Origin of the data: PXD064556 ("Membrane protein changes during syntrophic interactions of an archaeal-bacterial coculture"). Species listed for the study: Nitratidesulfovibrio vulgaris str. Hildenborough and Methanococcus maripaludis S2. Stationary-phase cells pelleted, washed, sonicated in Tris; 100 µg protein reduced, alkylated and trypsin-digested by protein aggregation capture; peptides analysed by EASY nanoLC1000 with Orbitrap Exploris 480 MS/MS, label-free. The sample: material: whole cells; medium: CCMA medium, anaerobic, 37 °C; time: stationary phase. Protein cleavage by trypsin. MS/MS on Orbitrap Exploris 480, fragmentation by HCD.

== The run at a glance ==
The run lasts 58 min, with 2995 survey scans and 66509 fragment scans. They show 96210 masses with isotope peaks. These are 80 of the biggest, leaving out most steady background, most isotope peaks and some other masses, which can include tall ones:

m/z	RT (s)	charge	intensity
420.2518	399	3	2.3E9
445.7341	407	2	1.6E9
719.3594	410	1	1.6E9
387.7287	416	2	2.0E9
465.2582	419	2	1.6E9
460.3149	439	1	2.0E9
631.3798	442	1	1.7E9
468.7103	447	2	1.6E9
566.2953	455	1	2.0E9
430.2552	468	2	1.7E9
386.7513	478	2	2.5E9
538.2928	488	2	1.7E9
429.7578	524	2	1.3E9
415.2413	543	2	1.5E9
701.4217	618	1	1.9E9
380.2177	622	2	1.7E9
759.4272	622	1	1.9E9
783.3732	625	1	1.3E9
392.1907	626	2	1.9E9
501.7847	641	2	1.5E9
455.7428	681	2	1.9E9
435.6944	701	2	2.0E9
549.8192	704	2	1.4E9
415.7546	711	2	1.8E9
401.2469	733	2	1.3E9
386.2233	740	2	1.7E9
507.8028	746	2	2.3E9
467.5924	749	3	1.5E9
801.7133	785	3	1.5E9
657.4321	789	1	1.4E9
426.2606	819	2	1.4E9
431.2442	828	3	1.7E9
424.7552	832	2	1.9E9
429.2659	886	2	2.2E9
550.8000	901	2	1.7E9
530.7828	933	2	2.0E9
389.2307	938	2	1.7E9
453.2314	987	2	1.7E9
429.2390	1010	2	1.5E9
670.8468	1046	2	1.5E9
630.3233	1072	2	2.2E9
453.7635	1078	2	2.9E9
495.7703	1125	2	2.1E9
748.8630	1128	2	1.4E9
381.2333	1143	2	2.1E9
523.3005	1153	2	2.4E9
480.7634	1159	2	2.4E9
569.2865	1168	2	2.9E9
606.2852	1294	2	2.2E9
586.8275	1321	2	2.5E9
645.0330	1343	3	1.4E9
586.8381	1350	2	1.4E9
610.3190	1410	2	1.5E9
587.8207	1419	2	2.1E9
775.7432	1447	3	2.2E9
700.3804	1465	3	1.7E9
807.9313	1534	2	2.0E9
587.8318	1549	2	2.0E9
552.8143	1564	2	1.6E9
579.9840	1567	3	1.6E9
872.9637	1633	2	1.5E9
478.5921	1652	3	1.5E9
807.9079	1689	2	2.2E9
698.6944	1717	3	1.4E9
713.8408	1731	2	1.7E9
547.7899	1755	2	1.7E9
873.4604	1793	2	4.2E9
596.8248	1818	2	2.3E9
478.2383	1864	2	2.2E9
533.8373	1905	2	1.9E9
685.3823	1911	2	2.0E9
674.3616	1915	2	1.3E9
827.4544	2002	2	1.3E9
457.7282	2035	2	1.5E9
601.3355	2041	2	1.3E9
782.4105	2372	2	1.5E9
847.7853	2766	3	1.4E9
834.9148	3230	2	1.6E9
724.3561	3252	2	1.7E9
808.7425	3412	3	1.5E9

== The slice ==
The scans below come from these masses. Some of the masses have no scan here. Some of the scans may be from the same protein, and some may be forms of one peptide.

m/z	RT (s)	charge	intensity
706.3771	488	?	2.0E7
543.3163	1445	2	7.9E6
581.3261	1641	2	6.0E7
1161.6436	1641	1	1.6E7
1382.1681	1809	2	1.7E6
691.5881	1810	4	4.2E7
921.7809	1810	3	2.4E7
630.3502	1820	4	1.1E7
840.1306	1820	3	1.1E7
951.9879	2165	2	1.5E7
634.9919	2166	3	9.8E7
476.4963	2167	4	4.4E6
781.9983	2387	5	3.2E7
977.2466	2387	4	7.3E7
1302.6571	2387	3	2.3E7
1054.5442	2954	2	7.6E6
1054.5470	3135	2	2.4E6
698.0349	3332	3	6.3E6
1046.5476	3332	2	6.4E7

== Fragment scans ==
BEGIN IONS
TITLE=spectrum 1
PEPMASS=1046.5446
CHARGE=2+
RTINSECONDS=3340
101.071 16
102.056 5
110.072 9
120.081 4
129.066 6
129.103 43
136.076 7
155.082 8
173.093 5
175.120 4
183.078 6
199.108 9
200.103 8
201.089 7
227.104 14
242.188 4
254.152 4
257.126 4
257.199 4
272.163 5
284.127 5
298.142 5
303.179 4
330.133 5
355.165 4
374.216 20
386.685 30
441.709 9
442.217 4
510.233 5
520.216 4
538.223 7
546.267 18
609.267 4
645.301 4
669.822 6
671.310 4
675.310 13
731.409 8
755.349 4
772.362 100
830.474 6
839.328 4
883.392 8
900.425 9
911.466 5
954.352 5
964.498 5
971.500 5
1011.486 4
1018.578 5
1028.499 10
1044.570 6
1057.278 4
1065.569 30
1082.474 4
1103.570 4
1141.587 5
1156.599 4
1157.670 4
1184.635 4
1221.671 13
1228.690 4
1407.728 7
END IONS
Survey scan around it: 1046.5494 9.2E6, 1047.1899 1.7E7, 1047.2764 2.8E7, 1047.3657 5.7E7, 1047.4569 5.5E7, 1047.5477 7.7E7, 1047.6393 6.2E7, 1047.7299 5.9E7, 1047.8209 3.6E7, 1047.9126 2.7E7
Peak annotations: 136.08 (immonium Y) | 175.12 (y1) | 254.15 (b3-H2O) | 272.16 (b3) | 671.31 (y5) | 1065.57 (y9) | 1221.67 (y11) | 1407.73 (y12)
Proposed sequence: VATIANDWGVPLLAMMYAR
ID confidence: very likely
Alternatives: none close

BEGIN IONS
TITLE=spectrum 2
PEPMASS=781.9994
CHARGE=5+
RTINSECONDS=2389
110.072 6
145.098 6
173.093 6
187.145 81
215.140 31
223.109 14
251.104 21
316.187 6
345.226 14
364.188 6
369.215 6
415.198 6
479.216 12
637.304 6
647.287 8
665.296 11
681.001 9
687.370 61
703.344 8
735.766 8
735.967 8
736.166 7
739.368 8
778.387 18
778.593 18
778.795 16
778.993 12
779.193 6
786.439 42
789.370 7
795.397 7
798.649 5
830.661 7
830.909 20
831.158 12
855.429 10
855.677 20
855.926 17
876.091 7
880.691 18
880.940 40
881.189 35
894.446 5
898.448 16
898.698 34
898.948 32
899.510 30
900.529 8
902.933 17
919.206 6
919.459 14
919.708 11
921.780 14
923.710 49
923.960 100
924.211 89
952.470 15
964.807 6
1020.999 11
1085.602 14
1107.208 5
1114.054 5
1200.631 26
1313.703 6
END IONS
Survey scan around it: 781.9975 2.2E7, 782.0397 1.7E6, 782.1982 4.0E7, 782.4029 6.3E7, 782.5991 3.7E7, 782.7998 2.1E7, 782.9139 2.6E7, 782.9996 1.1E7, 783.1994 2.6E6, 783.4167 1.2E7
Peak annotations: 110.07 (immonium H) | 187.15 (a2) | 215.14 (b2) | 316.19 (b3) | 345.23 (y3) | 369.22 (b4-H2O) | 681.00 (y18 3+) | 703.34 (y12 2+) | 778.39 (p-H2O 5+) | 778.59 (p-NH3 5+) | 778.80 (p-NH3 5+ 13C) | 778.99 (p-NH3 5+ 13C2) | 779.19 (p-NH3 5+ 13C3) | 789.37 (y14 2+) | 876.09 (y25 3+) | 902.93 (y16 2+) | 921.78 (y26 3+) | 952.47 (y17 2+) | 1021.00 (y18 2+) | 1107.21 (y31 3+) | 1114.05 (y20 2+)
Proposed sequence: TLTATVEDAIKHGADGVSVHVNLGDETERDMLADLGR
ID confidence: very likely
Alternatives: none close
Probable second peptide in the scan: SYIDWIVPNTDLK, 2+, precursor 782.41. Ions: 251.10 (b2) | 364.19 (b3) | 479.22 (b4) | 665.30 (b5) | 687.37 (y6) | 786.44 (y7) | 1085.60 (y9) | 1200.63 (y10)

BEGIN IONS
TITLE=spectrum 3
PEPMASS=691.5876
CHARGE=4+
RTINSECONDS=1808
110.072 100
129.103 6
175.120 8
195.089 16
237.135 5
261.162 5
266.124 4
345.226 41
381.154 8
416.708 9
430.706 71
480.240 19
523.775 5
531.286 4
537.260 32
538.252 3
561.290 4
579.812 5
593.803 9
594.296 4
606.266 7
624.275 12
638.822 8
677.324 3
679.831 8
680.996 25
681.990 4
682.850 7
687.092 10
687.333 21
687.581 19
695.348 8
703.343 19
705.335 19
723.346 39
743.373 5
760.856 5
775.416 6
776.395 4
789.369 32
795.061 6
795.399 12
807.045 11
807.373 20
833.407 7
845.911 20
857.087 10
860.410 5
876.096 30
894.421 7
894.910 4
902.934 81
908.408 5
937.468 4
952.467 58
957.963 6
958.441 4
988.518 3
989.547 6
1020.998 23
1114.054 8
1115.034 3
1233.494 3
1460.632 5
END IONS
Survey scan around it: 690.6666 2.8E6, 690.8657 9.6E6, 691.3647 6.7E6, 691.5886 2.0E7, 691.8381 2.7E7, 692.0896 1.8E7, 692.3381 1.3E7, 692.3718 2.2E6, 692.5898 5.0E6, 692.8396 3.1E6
Against scan 2, this peptide measures about 1142.64 Da lighter. Shared peaks include scan 2's y12 2+, y14 2+, y16 2+, y17 2+, y18 2+, y18 3+, y20 2+ and y25 3+.
Peak annotations: 110.07 (immonium H) | 175.12 (y1) | 195.09 (b2) | 237.14 (int. VH) | 266.12 (b3) | 345.23 (y3) | 381.15 (b4) | 430.71 (b9 2+) | 480.24 (b10 2+) | 523.78 (y9 2+) | 531.29 (y5) | 537.26 (b11 2+) | 593.80 (b12 2+) | 606.27 (b7-H2O) | 624.28 (b7) | 638.82 (y11 2+) | 679.83 (b14 2+) | 681.00 (y18 3+) | 687.09 (p-H2O 4+) | 687.33 (p-NH3 4+) | 687.58 (p-NH3 4+ 13C) | 695.35 (a8) | 703.34 (y12 2+) | 705.34 (b8-H2O) | 723.35 (b8) | 760.86 (y13 2+) | 775.42 (y7) | 789.37 (y14 2+) | 795.06 (y22 3+) | 795.40 (y22 3+ 13C) | 807.05 (b23 3+) | 807.37 (b23 3+ 13C) | 833.41 (y23 3+) | 845.91 (y15 2+) | 857.09 (y24 3+) | 860.41 (b9) | 876.10 (y25 3+) | 894.42 (y16-NH3 2+) | 902.93 (y16 2+) | 952.47 (y17 2+) | 1021.00 (y18 2+) | 1114.05 (y20 2+)
Proposed sequence: HGADGVSVHVNLGDETERDMLADLGR
ID confidence: near certain
Alternatives: none close

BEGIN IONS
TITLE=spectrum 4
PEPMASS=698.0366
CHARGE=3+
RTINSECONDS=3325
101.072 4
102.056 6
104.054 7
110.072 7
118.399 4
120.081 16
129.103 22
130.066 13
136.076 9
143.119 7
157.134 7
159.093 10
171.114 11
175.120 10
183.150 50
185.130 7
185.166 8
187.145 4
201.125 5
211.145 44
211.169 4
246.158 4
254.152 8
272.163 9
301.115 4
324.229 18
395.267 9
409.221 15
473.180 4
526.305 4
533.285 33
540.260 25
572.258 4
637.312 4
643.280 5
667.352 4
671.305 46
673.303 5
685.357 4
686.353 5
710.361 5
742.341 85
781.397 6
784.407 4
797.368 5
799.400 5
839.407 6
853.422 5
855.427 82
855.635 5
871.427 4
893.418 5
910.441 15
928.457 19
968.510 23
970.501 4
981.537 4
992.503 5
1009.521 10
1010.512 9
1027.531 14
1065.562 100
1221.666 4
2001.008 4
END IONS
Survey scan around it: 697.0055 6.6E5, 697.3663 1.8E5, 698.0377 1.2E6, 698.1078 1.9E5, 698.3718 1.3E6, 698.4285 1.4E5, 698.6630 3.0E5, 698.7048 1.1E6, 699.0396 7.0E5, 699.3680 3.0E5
Same neutral mass as scan 1, in a different charge state and at about the same time. Shared peaks include that scan's b3, y1, y5, y9 and y11.
Peak annotations: 104.05 (immonium M) | 136.08 (immonium Y) | 143.12 (a2) | 157.13 (int. IA-CO) | 159.09 (immonium W) | 171.11 (b2) | 175.12 (y1) | 183.15 (int. PL-CO) | 185.13 (int. IA) | 211.15 (int. PL) | 246.16 (y2) | 254.15 (b3-H2O) | 272.16 (b3) | 301.12 (int. AND) | 324.23 (int. PLL) | 395.27 (int. PLLA) | 409.22 (y3) | 473.18 (int. NDWG) | 526.31 (int. PLLAM) | 533.29 (y9 2+) | 540.26 (y4) | 667.35 (b7-H2O) | 671.31 (y5) | 685.36 (b7) | 742.34 (y6) | 853.42 (b8-H2O) | 855.43 (y7) | 871.43 (b8) | 910.44 (b9-H2O) | 928.46 (b9) | 968.51 (y8) | 1009.52 (b10-H2O) | 1010.51 (b10-NH3) | 1027.53 (b10) | 1065.56 (y9) | 1221.67 (y11)
Proposed sequence: VATIANDWGVPLLAMMYAR
ID confidence: near certain
Alternatives: none close

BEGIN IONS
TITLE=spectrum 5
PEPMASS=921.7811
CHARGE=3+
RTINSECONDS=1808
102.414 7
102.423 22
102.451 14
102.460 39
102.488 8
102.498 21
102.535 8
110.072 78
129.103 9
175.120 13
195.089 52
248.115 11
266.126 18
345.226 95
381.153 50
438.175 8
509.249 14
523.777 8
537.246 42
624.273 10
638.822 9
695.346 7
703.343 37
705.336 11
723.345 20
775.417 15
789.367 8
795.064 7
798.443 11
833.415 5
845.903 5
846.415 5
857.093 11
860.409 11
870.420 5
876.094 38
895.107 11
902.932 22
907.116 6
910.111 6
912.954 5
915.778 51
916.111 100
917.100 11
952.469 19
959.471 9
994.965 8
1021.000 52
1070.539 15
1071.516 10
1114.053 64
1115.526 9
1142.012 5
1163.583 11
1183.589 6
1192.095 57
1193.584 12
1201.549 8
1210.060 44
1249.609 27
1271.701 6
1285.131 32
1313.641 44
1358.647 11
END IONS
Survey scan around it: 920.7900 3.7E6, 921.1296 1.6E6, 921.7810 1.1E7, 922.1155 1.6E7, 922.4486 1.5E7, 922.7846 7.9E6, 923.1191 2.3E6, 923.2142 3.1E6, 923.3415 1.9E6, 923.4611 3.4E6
Same neutral mass as scan 3, in a different charge state and at about the same time. Recurring here: that scan's y12 2+, y14 2+, y15 2+, y16 2+, y17 2+, y18 2+, y20 2+ and y25 3+.
Peak annotations: 110.07 (immonium H) | 175.12 (y1) | 195.09 (b2) | 248.12 (b3-H2O) | 266.13 (b3) | 345.23 (y3) | 381.15 (b4) | 438.18 (b5) | 509.25 (a6) | 523.78 (y9 2+) | 537.25 (b6) | 624.27 (b7) | 638.82 (y11 2+) | 695.35 (a8) | 703.34 (y12 2+) | 705.34 (b8-H2O) | 723.35 (b8) | 775.42 (y7) | 789.37 (y14 2+) | 845.90 (y15 2+) | 860.41 (b9) | 876.09 (y25 3+) | 902.93 (y16 2+) | 915.78 (p-H2O 3+) | 916.11 (p-NH3 3+) | 952.47 (y17 2+) | 959.47 (b10) | 994.97 (b19 2+) | 1021.00 (y18 2+) | 1070.54 (y19 2+) | 1114.05 (y20 2+) | 1163.58 (y21 2+) | 1183.59 (y22-NH3 2+) | 1192.10 (y22 2+) | 1201.55 (b23-NH3 2+) | 1210.06 (b23 2+) | 1249.61 (y23 2+) | 1285.13 (y24 2+) | 1313.64 (y25 2+) | 1358.65 (b14)
Proposed sequence: HGADGVSVHVNLGDETERDMLADLGR
ID confidence: near certain
Alternatives: none close

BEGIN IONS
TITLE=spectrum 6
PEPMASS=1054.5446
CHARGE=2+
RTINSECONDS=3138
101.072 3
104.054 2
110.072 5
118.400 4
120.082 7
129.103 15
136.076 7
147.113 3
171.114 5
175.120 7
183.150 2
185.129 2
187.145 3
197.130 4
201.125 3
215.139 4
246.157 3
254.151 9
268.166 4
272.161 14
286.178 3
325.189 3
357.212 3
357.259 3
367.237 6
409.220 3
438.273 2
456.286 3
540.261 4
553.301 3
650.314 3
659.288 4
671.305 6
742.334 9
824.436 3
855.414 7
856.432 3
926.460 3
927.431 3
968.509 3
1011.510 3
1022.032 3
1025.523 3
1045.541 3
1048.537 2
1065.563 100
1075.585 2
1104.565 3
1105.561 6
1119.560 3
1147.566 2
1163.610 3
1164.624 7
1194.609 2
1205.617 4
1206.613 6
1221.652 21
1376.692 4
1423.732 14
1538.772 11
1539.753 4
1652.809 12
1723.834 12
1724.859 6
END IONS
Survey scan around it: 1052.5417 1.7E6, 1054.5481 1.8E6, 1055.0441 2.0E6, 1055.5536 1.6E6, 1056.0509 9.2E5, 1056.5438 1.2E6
Compared with scan 4, this peptide measures about 15.99 Da heavier. The peaks in common include scan 4's y3, y4, y5, y6, y7, y8, y9 and y11.
Peak annotations: 104.05 (immonium M) | 136.08 (immonium Y) | 171.11 (b2) | 175.12 (y1) | 185.13 (int. IA) | 187.15 (int. TI-CO) | 197.13 (int. VP) | 215.14 (int. TI) | 246.16 (y2) | 254.15 (b3-H2O) | 268.17 (int. ATI-H2O) | 272.16 (b3) | 286.18 (int. ATI) | 357.21 (int. ATIA) | 367.24 (b4-H2O) | 409.22 (y3) | 438.27 (b5-H2O) | 456.29 (b5) | 540.26 (y4) | 553.30 (b6-NH3) | 671.31 (y5) | 742.33 (y6) | 855.41 (y7) | 927.43 (b9-NH3) | 968.51 (y8) | 1025.52 (b10-H2O) | 1045.54 (p-H2O 2+) | 1048.54 (y9-NH3) | 1065.56 (y9) | 1164.62 (y10) | 1221.65 (y11) | 1423.73 (y12) | 1538.77 (y13) | 1652.81 (y14) | 1723.83 (y15)
Proposed sequence: VATIANDW[Oxidation]GVPLLAMMYAR
ID confidence: near certain
Alternatives: none close

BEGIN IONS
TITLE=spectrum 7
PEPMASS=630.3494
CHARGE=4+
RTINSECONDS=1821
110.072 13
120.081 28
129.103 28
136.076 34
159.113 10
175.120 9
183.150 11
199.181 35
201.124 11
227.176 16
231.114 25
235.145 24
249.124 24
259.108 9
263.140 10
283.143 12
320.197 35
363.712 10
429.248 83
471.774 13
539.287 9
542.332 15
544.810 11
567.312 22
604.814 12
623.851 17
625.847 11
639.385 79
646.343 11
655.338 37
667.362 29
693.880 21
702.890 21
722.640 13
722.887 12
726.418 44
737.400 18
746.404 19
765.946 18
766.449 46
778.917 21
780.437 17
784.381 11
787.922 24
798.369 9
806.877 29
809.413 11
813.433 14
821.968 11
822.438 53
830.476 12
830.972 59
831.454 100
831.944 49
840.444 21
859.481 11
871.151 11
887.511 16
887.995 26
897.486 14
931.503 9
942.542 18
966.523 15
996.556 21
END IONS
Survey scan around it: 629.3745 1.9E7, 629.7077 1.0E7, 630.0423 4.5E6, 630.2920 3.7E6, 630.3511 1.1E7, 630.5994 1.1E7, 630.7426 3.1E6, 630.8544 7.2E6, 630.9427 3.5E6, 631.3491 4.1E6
Peak annotations: 110.07 (immonium H) | 129.10 (y1-H2O) | 201.12 (y2-NH3) | 283.14 (int. PNA) | 320.20 (y6 2+) | 363.71 (y7 2+) | 429.25 (y4) | 542.33 (y5) | 567.31 (b11 2+) | 623.85 (b12 2+) | 625.85 (p-H2O 4+) | 639.39 (y6) | 667.36 (b13 2+) | 693.88 (b14-H2O 2+) | 702.89 (b14 2+) | 726.42 (y7) | 737.40 (b15-H2O 2+) | 746.40 (b15 2+) | 787.92 (b16-H2O 2+) | 840.44 (b17 2+) | 859.48 (y17-NH3 2+) | 897.49 (b9) | 931.50 (b19-H2O 2+) | 996.56 (b10)
Proposed sequence: EGGRDVGLIVHLSASTSLSPLPNAK
ID confidence: near certain
Alternatives: none close

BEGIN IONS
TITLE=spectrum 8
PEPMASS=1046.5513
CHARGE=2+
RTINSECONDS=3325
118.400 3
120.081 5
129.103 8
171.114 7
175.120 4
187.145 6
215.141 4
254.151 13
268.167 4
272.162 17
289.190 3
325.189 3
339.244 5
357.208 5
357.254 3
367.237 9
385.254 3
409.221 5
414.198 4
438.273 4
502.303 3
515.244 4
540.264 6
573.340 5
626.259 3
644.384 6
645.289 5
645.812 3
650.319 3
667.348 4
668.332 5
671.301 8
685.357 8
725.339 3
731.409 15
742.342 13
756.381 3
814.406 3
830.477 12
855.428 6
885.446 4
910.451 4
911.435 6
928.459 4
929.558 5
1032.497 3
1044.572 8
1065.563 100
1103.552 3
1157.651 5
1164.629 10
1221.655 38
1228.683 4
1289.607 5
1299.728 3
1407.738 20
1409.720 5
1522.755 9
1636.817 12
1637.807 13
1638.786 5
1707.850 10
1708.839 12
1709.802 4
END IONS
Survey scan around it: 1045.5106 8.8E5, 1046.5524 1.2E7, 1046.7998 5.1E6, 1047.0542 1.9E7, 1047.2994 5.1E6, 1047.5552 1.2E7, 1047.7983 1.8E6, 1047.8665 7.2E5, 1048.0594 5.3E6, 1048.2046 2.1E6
Same neutral mass as scan 4, in a different charge state and at about the same time. Recurring here: that scan's y1, y3, y4, y5, y6, y7, y9 and y11.
Peak annotations: 171.11 (b2) | 175.12 (y1) | 187.15 (int. TI-CO) | 215.14 (int. TI) | 254.15 (b3-H2O) | 272.16 (b3) | 367.24 (b4-H2O) | 409.22 (y3) | 414.20 (int. IAND) | 438.27 (b5-H2O) | 540.26 (y4) | 667.35 (b7-H2O) | 668.33 (b7-NH3) | 671.30 (y5) | 685.36 (b7) | 742.34 (y6) | 855.43 (y7) | 910.45 (b9-H2O) | 911.44 (b9-NH3) | 928.46 (b9) | 1065.56 (y9) | 1164.63 (y10) | 1221.66 (y11) | 1407.74 (y12) | 1522.76 (y13) | 1636.82 (y14) | 1637.81 (y14 13C) | 1707.85 (y15) | 1708.84 (y15 13C)
Proposed sequence: VATIANDWGVPLLAMMYAR
ID confidence: near certain
Alternatives: none close

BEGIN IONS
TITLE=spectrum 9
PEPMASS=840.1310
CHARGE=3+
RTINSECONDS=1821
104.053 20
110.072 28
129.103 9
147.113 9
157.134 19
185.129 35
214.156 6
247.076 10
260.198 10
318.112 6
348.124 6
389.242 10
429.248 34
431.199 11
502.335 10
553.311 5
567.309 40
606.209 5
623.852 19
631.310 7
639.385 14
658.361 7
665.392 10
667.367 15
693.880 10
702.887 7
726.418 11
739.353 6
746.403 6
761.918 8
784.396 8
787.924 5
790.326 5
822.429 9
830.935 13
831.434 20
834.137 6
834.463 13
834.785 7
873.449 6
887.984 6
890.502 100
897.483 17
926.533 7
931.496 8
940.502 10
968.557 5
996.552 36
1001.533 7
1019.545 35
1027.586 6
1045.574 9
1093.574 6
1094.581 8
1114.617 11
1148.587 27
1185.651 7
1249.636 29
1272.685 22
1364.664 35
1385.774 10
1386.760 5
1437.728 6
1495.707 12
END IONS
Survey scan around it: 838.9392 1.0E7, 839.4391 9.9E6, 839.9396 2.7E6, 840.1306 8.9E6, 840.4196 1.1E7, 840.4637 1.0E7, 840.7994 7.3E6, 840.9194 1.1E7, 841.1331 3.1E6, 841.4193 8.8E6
The same neutral mass as scan 7, at another charge and at about the same time. Recurring here: that scan's b11 2+, b12 2+, b13 2+, b14 2+, b15 2+, y4, y6 and y7.
Peak annotations: 110.07 (immonium H) | 129.10 (y1-H2O) | 147.11 (y1) | 429.25 (y4) | 567.31 (b11 2+) | 623.85 (b12 2+) | 639.39 (y6) | 658.36 (b13-H2O 2+) | 667.37 (b13 2+) | 693.88 (b14-H2O 2+) | 702.89 (b14 2+) | 726.42 (y7) | 746.40 (b15 2+) | 761.92 (y15 2+) | 784.40 (b8) | 787.92 (b16-H2O 2+) | 831.43 (b17-H2O 2+) | 887.98 (b18-H2O 2+) | 897.48 (b9) | 926.53 (y9) | 931.50 (b19-H2O 2+) | 940.50 (b19 2+) | 968.56 (a10) | 996.55 (b10) | 1027.59 (y10) | 1045.57 (b21 2+) | 1114.62 (y11) | 1185.65 (y12) | 1272.69 (y13) | 1385.77 (y14) | 1386.76 (b14-H2O)
Proposed sequence: EGGRDVGLIVHLSASTSLSPLPNAK
ID confidence: near certain
Alternatives: none close

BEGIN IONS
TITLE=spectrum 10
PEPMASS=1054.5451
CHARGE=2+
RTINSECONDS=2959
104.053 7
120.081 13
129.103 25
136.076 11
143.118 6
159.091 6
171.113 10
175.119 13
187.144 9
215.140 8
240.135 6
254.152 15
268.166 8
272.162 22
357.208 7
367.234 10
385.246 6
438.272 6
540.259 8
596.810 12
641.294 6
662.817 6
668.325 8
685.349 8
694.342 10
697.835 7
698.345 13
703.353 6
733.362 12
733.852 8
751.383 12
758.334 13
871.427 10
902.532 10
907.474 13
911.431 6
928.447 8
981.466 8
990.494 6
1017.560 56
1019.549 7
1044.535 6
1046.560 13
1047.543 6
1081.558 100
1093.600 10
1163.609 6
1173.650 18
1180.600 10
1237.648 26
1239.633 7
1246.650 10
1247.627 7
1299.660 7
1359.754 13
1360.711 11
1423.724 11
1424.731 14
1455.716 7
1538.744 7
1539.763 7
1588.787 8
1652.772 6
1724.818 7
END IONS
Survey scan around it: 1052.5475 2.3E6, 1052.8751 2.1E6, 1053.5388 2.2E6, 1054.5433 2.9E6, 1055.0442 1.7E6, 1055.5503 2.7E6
The same precursor as scan 6, but 3 min earlier. A modification may sit on another residue here, which would move the fragments between the two sites. Shared peaks include that scan's b2, b3, y1, y4, y12 and y13.
Peak annotations: 104.05 (immonium M) | 136.08 (immonium Y) | 143.12 (a2) | 159.09 (immonium W) | 171.11 (b2) | 175.12 (y1) | 187.14 (int. TI-CO) | 215.14 (int. TI) | 254.15 (b3-H2O) | 272.16 (b3) | 367.23 (b4-H2O) | 385.25 (b4) | 438.27 (b5-H2O) | 540.26 (y4) | 668.33 (b7-NH3) | 685.35 (b7) | 758.33 (y6) | 871.43 (b8) | 911.43 (b9-NH3) | 928.45 (b9) | 1081.56 (y9) | 1163.61 (y10-NH3) | 1180.60 (y10) | 1237.65 (b12) | 1423.72 (y12) | 1424.73 (y12 13C) | 1538.74 (y13) | 1588.79 (y14-CH4SO) | 1652.77 (y14)
Proposed sequence: VATIANDWGVPLLAM[Oxidation]MYAR
ID confidence: very likely
Alternatives: none close

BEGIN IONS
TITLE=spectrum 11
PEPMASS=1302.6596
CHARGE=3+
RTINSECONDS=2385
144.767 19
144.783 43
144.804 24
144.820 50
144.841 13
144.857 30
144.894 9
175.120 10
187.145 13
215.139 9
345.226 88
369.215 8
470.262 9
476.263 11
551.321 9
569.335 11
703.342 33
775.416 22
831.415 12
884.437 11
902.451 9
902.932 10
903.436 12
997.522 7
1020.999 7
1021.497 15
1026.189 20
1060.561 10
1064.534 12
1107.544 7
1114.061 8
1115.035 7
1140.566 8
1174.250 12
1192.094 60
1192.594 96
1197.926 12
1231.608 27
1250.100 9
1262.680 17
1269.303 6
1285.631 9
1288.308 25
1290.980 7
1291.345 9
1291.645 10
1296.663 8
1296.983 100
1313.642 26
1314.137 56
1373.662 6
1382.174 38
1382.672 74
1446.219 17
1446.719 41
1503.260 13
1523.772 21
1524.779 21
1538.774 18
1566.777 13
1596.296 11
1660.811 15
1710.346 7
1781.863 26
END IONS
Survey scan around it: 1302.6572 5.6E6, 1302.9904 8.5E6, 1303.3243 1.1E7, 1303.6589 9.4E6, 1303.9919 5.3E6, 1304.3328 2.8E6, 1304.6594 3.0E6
Same neutral mass as scan 2, in a different charge state and at about the same time. Recurring here: scan 2's b2, y3, y12 2+, y16 2+, y18 2+ and y20 2+.
Peak annotations: 175.12 (y1) | 187.15 (a2) | 215.14 (b2) | 345.23 (y3) | 369.22 (b4-H2O) | 470.26 (b5-H2O) | 569.34 (b6-H2O) | 703.34 (y12 2+) | 775.42 (y7) | 831.42 (b8) | 884.44 (b9-H2O) | 902.45 (b9) | 902.93 (y16 2+) | 903.44 (y16 2+ 13C) | 997.52 (b10-H2O) | 1021.00 (y18 2+) | 1021.50 (y18 2+ 13C) | 1114.06 (y20 2+) | 1192.09 (y22 2+) | 1192.59 (y22 2+ 13C) | 1262.68 (b12-H2O) | 1296.66 (p-H2O 3+) | 1296.98 (p-NH3 3+) | 1313.64 (y25 2+) | 1314.14 (y25 2+ 13C) | 1373.66 (y26-NH3 2+) | 1382.17 (y26 2+) | 1382.67 (y26 2+ 13C) | 1446.22 (y27 2+) | 1446.72 (y27 2+ 13C) | 1523.77 (b15) | 1524.78 (b15 13C)
Proposed sequence: TLTATVEDAIKHGADGVSVHVNLGDETERDMLADLGR
ID confidence: very likely
Alternatives: none close

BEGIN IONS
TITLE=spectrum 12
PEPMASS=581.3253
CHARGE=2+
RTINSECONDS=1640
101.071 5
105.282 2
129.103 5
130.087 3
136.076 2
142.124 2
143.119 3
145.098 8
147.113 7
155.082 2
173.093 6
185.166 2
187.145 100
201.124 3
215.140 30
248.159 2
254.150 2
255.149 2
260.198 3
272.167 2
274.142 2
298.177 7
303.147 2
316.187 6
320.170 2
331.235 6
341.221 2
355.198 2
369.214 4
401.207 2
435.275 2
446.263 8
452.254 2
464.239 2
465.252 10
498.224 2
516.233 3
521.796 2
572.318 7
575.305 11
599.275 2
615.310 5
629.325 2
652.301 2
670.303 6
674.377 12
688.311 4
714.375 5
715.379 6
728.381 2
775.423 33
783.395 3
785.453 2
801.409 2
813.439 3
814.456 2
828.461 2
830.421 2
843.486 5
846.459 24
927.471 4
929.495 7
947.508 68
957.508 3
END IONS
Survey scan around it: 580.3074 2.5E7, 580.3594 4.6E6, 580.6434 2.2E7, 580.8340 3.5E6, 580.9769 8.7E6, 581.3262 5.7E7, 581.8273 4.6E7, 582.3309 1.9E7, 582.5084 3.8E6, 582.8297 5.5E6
Peak annotations: 129.10 (y1-H2O) | 130.09 (y1-NH3) | 145.10 (int. TA-CO) | 147.11 (y1) | 155.08 (int. TA-H2O) | 173.09 (int. TA) | 187.15 (a2) | 201.12 (int. TV) | 215.14 (b2) | 260.20 (y2) | 274.14 (int. TAT) | 298.18 (b3-H2O) | 316.19 (b3) | 331.24 (y3) | 369.21 (b4-H2O) | 401.21 (int. ATVE) | 446.26 (y4) | 465.25 (y9-H2O 2+) | 521.80 (y10-H2O 2+) | 572.32 (p-H2O 2+) | 575.31 (y5) | 674.38 (y6) | 775.42 (y7) | 846.46 (y8) | 929.50 (y9-H2O) | 947.51 (y9)
Proposed sequence: TLTATVEDAIK
ID confidence: near certain
Alternatives: none close

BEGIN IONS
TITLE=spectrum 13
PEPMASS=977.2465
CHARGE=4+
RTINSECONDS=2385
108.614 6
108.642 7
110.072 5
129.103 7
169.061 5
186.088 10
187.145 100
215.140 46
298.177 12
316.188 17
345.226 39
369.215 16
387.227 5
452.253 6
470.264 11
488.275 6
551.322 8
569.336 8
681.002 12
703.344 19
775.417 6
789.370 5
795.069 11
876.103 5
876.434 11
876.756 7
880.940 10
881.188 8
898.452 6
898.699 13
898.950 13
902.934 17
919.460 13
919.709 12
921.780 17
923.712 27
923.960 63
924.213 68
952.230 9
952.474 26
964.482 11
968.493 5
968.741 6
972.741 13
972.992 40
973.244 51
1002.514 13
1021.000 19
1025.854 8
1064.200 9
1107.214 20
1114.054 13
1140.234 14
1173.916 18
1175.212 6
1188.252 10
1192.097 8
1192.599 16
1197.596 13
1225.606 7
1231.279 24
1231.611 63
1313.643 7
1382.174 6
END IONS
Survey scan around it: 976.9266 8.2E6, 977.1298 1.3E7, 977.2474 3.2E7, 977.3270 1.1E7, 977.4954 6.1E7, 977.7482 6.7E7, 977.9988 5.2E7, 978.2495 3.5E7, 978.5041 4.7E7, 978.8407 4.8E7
Same neutral mass as scan 11, at another charge and at about the same time. Shared peaks include that scan's y7, y12 2+, y16 2+, y18 2+, y20 2+, y22 2+, y25 2+ and y26 2+.
Peak annotations: 110.07 (immonium H) | 187.15 (a2) | 215.14 (b2) | 298.18 (b3-H2O) | 316.19 (b3) | 345.23 (y3) | 369.22 (b4-H2O) | 387.23 (b4) | 470.26 (b5-H2O) | 488.28 (b5) | 569.34 (b6-H2O) | 681.00 (y18 3+) | 703.34 (y12 2+) | 775.42 (y7) | 789.37 (y14 2+) | 795.07 (y22 3+) | 876.10 (y25 3+) | 876.43 (y25 3+ 13C) | 898.45 (y34 4+) | 898.70 (y34 4+ 13C) | 898.95 (y34 4+ 13C2) | 902.93 (y16 2+) | 921.78 (y26 3+) | 923.71 (y35 4+) | 923.96 (y35 4+ 13C) | 924.21 (y35 4+ 13C2) | 952.47 (y17 2+) | 964.48 (y27 3+) | 972.74 (p-H2O 4+) | 972.99 (p-NH3 4+) | 973.24 (p-NH3 4+ 13C) | 1021.00 (y18 2+) | 1025.85 (y29 3+) | 1064.20 (y30 3+) | 1107.21 (y31 3+) | 1114.05 (y20 2+) | 1140.23 (y32 3+) | 1173.92 (y33 3+) | 1192.10 (y22 2+) | 1192.60 (y22 2+ 13C) | 1197.60 (y34 3+) | 1225.61 (b35 3+) | 1231.28 (y35 3+) | 1231.61 (y35 3+ 13C) | 1313.64 (y25 2+) | 1382.17 (y26 2+)
Proposed sequence: TLTATVEDAIKHGADGVSVHVNLGDETERDMLADLGR
ID confidence: near certain
Alternatives: none close

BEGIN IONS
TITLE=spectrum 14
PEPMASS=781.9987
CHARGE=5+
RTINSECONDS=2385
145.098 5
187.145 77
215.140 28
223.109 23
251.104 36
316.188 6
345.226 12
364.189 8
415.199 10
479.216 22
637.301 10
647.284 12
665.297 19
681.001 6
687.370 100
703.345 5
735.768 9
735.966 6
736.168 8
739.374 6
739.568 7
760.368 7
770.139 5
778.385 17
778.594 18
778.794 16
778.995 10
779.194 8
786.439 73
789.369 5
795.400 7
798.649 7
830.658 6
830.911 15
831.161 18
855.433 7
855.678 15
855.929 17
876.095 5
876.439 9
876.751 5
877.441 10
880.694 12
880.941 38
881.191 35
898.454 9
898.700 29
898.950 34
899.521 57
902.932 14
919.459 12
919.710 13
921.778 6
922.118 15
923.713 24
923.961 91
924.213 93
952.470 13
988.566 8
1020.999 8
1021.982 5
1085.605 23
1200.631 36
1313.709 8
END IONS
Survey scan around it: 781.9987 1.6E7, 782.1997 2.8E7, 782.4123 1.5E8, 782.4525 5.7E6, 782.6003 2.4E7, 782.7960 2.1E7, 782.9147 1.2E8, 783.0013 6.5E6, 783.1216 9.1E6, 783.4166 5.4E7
Same neutral mass as scan 11, at another charge and at about the same time. Shared peaks include scan 11's b2, y3, y12 2+, y16 2+ and y18 2+.
Peak annotations: 187.15 (a2) | 215.14 (b2) | 316.19 (b3) | 345.23 (y3) | 681.00 (y18 3+) | 703.35 (y12 2+) | 778.39 (p-H2O 5+) | 778.59 (p-NH3 5+) | 778.79 (p-NH3 5+ 13C) | 779.00 (p-NH3 5+ 13C2) | 779.19 (p-NH3 5+ 13C3) | 789.37 (y14 2+) | 876.10 (y25 3+) | 877.44 (b26 3+) | 902.93 (y16 2+) | 921.78 (y26 3+) | 922.12 (y26 3+ 13C) | 952.47 (y17 2+) | 1021.00 (y18 2+)
Proposed sequence: TLTATVEDAIKHGADGVSVHVNLGDETERDMLADLGR
ID confidence: very likely
Alternatives: none close
Probable second peptide in the scan: SYIDWIVPNTDLK, 2+, precursor 782.41. Ions: 251.10 (b2) | 364.19 (b3) | 479.22 (b4) | 665.30 (b5) | 687.37 (y6) | 786.44 (y7) | 899.52 (y8) | 1085.61 (y9) | 1200.63 (y10) | 1313.71 (y11)

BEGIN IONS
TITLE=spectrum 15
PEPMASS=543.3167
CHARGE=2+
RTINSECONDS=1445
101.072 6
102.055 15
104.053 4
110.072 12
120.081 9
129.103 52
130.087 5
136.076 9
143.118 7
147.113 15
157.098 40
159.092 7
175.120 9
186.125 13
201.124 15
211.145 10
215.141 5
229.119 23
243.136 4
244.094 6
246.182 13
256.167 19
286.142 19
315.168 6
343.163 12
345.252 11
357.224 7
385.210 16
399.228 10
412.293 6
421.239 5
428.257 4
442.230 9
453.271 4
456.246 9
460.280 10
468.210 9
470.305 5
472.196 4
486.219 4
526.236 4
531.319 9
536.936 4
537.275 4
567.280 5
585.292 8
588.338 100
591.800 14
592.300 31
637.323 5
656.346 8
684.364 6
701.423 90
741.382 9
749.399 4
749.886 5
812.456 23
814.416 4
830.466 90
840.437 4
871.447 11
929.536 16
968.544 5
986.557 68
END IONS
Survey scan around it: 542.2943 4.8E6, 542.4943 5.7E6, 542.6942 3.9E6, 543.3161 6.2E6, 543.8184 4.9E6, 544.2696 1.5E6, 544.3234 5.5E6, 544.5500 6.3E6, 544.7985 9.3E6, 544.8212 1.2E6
Peak annotations: 102.06 (immonium E) | 129.10 (a2) | 130.09 (y1-NH3) | 147.11 (y1) | 157.10 (b2) | 201.12 (int. VE-CO) | 215.14 (int. EL-CO) | 229.12 (int. VE) | 243.14 (int. EL) | 244.09 (int. GAD) | 246.18 (y2) | 256.17 (b3) | 286.14 (int. GVE) | 343.16 (int. GADV) | 345.25 (y3) | 385.21 (b4) | 399.23 (int. GVEL) | 460.28 (y4) | 531.32 (y5) | 588.34 (y6) | 701.42 (y7) | 741.38 (b8) | 812.46 (y8-H2O) | 830.47 (y8) | 929.54 (y9) | 968.54 (y10-H2O) | 986.56 (y10)
Proposed sequence: VGVELGADVVK
ID confidence: near certain
Alternatives: none close

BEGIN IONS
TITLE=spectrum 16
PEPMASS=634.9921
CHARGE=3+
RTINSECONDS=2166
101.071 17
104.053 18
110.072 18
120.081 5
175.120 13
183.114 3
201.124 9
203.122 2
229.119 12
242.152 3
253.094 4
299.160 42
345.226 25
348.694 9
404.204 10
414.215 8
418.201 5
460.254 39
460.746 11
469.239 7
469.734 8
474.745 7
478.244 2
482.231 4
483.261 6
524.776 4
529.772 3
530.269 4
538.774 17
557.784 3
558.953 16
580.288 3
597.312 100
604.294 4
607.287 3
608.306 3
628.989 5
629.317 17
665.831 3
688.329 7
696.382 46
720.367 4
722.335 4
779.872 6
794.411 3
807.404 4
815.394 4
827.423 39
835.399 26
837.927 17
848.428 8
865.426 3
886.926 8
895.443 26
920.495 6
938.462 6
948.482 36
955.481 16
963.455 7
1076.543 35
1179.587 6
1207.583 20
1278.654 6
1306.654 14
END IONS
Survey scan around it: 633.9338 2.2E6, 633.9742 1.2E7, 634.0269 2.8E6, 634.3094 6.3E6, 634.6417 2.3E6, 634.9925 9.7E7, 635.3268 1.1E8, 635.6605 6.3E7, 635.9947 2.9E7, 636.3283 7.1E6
Peak annotations: 101.07 (immonium Q) | 104.05 (immonium M) | 110.07 (immonium H) | 120.08 (immonium F) | 175.12 (y1) | 201.12 (a2) | 229.12 (b2) | 242.15 (int. LQ) | 253.09 (int. HD) | 299.16 (y5 2+) | 345.23 (y3) | 348.69 (y6 2+) | 414.22 (y7 2+) | 418.20 (b7 2+) | 460.25 (y4) | 469.24 (y8-H2O 2+) | 469.73 (y8-NH3 2+) | 474.75 (b8 2+) | 478.24 (y8 2+) | 529.77 (b9-H2O 2+) | 538.77 (b9 2+) | 558.95 (y14 3+) | 580.29 (y5-NH3) | 597.31 (y5) | 604.29 (b10 2+) | 628.99 (p-H2O 3+) | 629.32 (p-NH3 3+) | 665.83 (y11 2+) | 688.33 (b6) | 696.38 (y6) | 779.87 (b13 2+) | 794.41 (y13 2+) | 807.40 (a7) | 815.39 (b14 2+) | 827.42 (y7) | 835.40 (b7) | 837.93 (y14 2+) | 886.93 (y15-NH3 2+) | 895.44 (y15 2+) | 938.46 (y8-NH3) | 948.48 (b8) | 955.48 (y8) | 1076.54 (b9) | 1179.59 (a10) | 1207.58 (b10) | 1278.65 (a11) | 1306.65 (b11)
Proposed sequence: LDSTRDFLQMVHDAVR
ID confidence: near certain
Alternatives: none close

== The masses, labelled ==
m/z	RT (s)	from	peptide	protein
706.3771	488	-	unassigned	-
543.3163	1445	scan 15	VGVELGADVVK	2-amino-3,7-dideoxy-D-threo-hept-6-ulosonate synthase (Q72EV8)
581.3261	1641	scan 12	TLTATVEDAIK	2-amino-3,7-dideoxy-D-threo-hept-6-ulosonate synthase (Q72EV8)
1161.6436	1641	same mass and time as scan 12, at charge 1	TLTATVEDAIK	2-amino-3,7-dideoxy-D-threo-hept-6-ulosonate synthase (Q72EV8)
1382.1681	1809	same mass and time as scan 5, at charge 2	HGADGVSVHVNLGDETERDMLADLGR	2-amino-3,7-dideoxy-D-threo-hept-6-ulosonate synthase (Q72EV8)
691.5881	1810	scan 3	HGADGVSVHVNLGDETERDMLADLGR	2-amino-3,7-dideoxy-D-threo-hept-6-ulosonate synthase (Q72EV8)
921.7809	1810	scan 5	HGADGVSVHVNLGDETERDMLADLGR	2-amino-3,7-dideoxy-D-threo-hept-6-ulosonate synthase (Q72EV8)
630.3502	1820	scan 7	EGGRDVGLIVHLSASTSLSPLPNAK	2-amino-3,7-dideoxy-D-threo-hept-6-ulosonate synthase (Q72EV8)
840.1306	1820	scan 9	EGGRDVGLIVHLSASTSLSPLPNAK	2-amino-3,7-dideoxy-D-threo-hept-6-ulosonate synthase (Q72EV8)
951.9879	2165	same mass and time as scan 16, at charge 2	LDSTRDFLQMVHDAVR	2-amino-3,7-dideoxy-D-threo-hept-6-ulosonate synthase (Q72EV8)
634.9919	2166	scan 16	LDSTRDFLQMVHDAVR	2-amino-3,7-dideoxy-D-threo-hept-6-ulosonate synthase (Q72EV8)
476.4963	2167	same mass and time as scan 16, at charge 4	LDSTRDFLQMVHDAVR	2-amino-3,7-dideoxy-D-threo-hept-6-ulosonate synthase (Q72EV8)
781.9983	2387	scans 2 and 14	TLTATVEDAIKHGADGVSVHVNLGDETERDMLADLGR	2-amino-3,7-dideoxy-D-threo-hept-6-ulosonate synthase (Q72EV8)
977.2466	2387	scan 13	TLTATVEDAIKHGADGVSVHVNLGDETERDMLADLGR	2-amino-3,7-dideoxy-D-threo-hept-6-ulosonate synthase (Q72EV8)
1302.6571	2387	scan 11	TLTATVEDAIKHGADGVSVHVNLGDETERDMLADLGR	2-amino-3,7-dideoxy-D-threo-hept-6-ulosonate synthase (Q72EV8)
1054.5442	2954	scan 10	VATIANDWGVPLLAM[Oxidation]MYAR	2-amino-3,7-dideoxy-D-threo-hept-6-ulosonate synthase (Q72EV8)
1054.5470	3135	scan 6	VATIANDW[Oxidation]GVPLLAMMYAR	2-amino-3,7-dideoxy-D-threo-hept-6-ulosonate synthase (Q72EV8)
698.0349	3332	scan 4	VATIANDWGVPLLAMMYAR	2-amino-3,7-dideoxy-D-threo-hept-6-ulosonate synthase (Q72EV8)
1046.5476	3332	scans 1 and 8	VATIANDWGVPLLAMMYAR	2-amino-3,7-dideoxy-D-threo-hept-6-ulosonate synthase (Q72EV8)

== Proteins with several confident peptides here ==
- Scans 1, 2, 3, 4, 5, 6, 7, 8, 9, 10, 11, 12, 13, 14, 15 and 16: 7 peptides of 2-amino-3,7-dideoxy-D-threo-hept-6-ulosonate synthase (DVU_0460, Q72EV8, Nitratidesulfovibrio vulgaris). These scans cover residues 68-148, 167-177 and 206-221 of its 266 residues.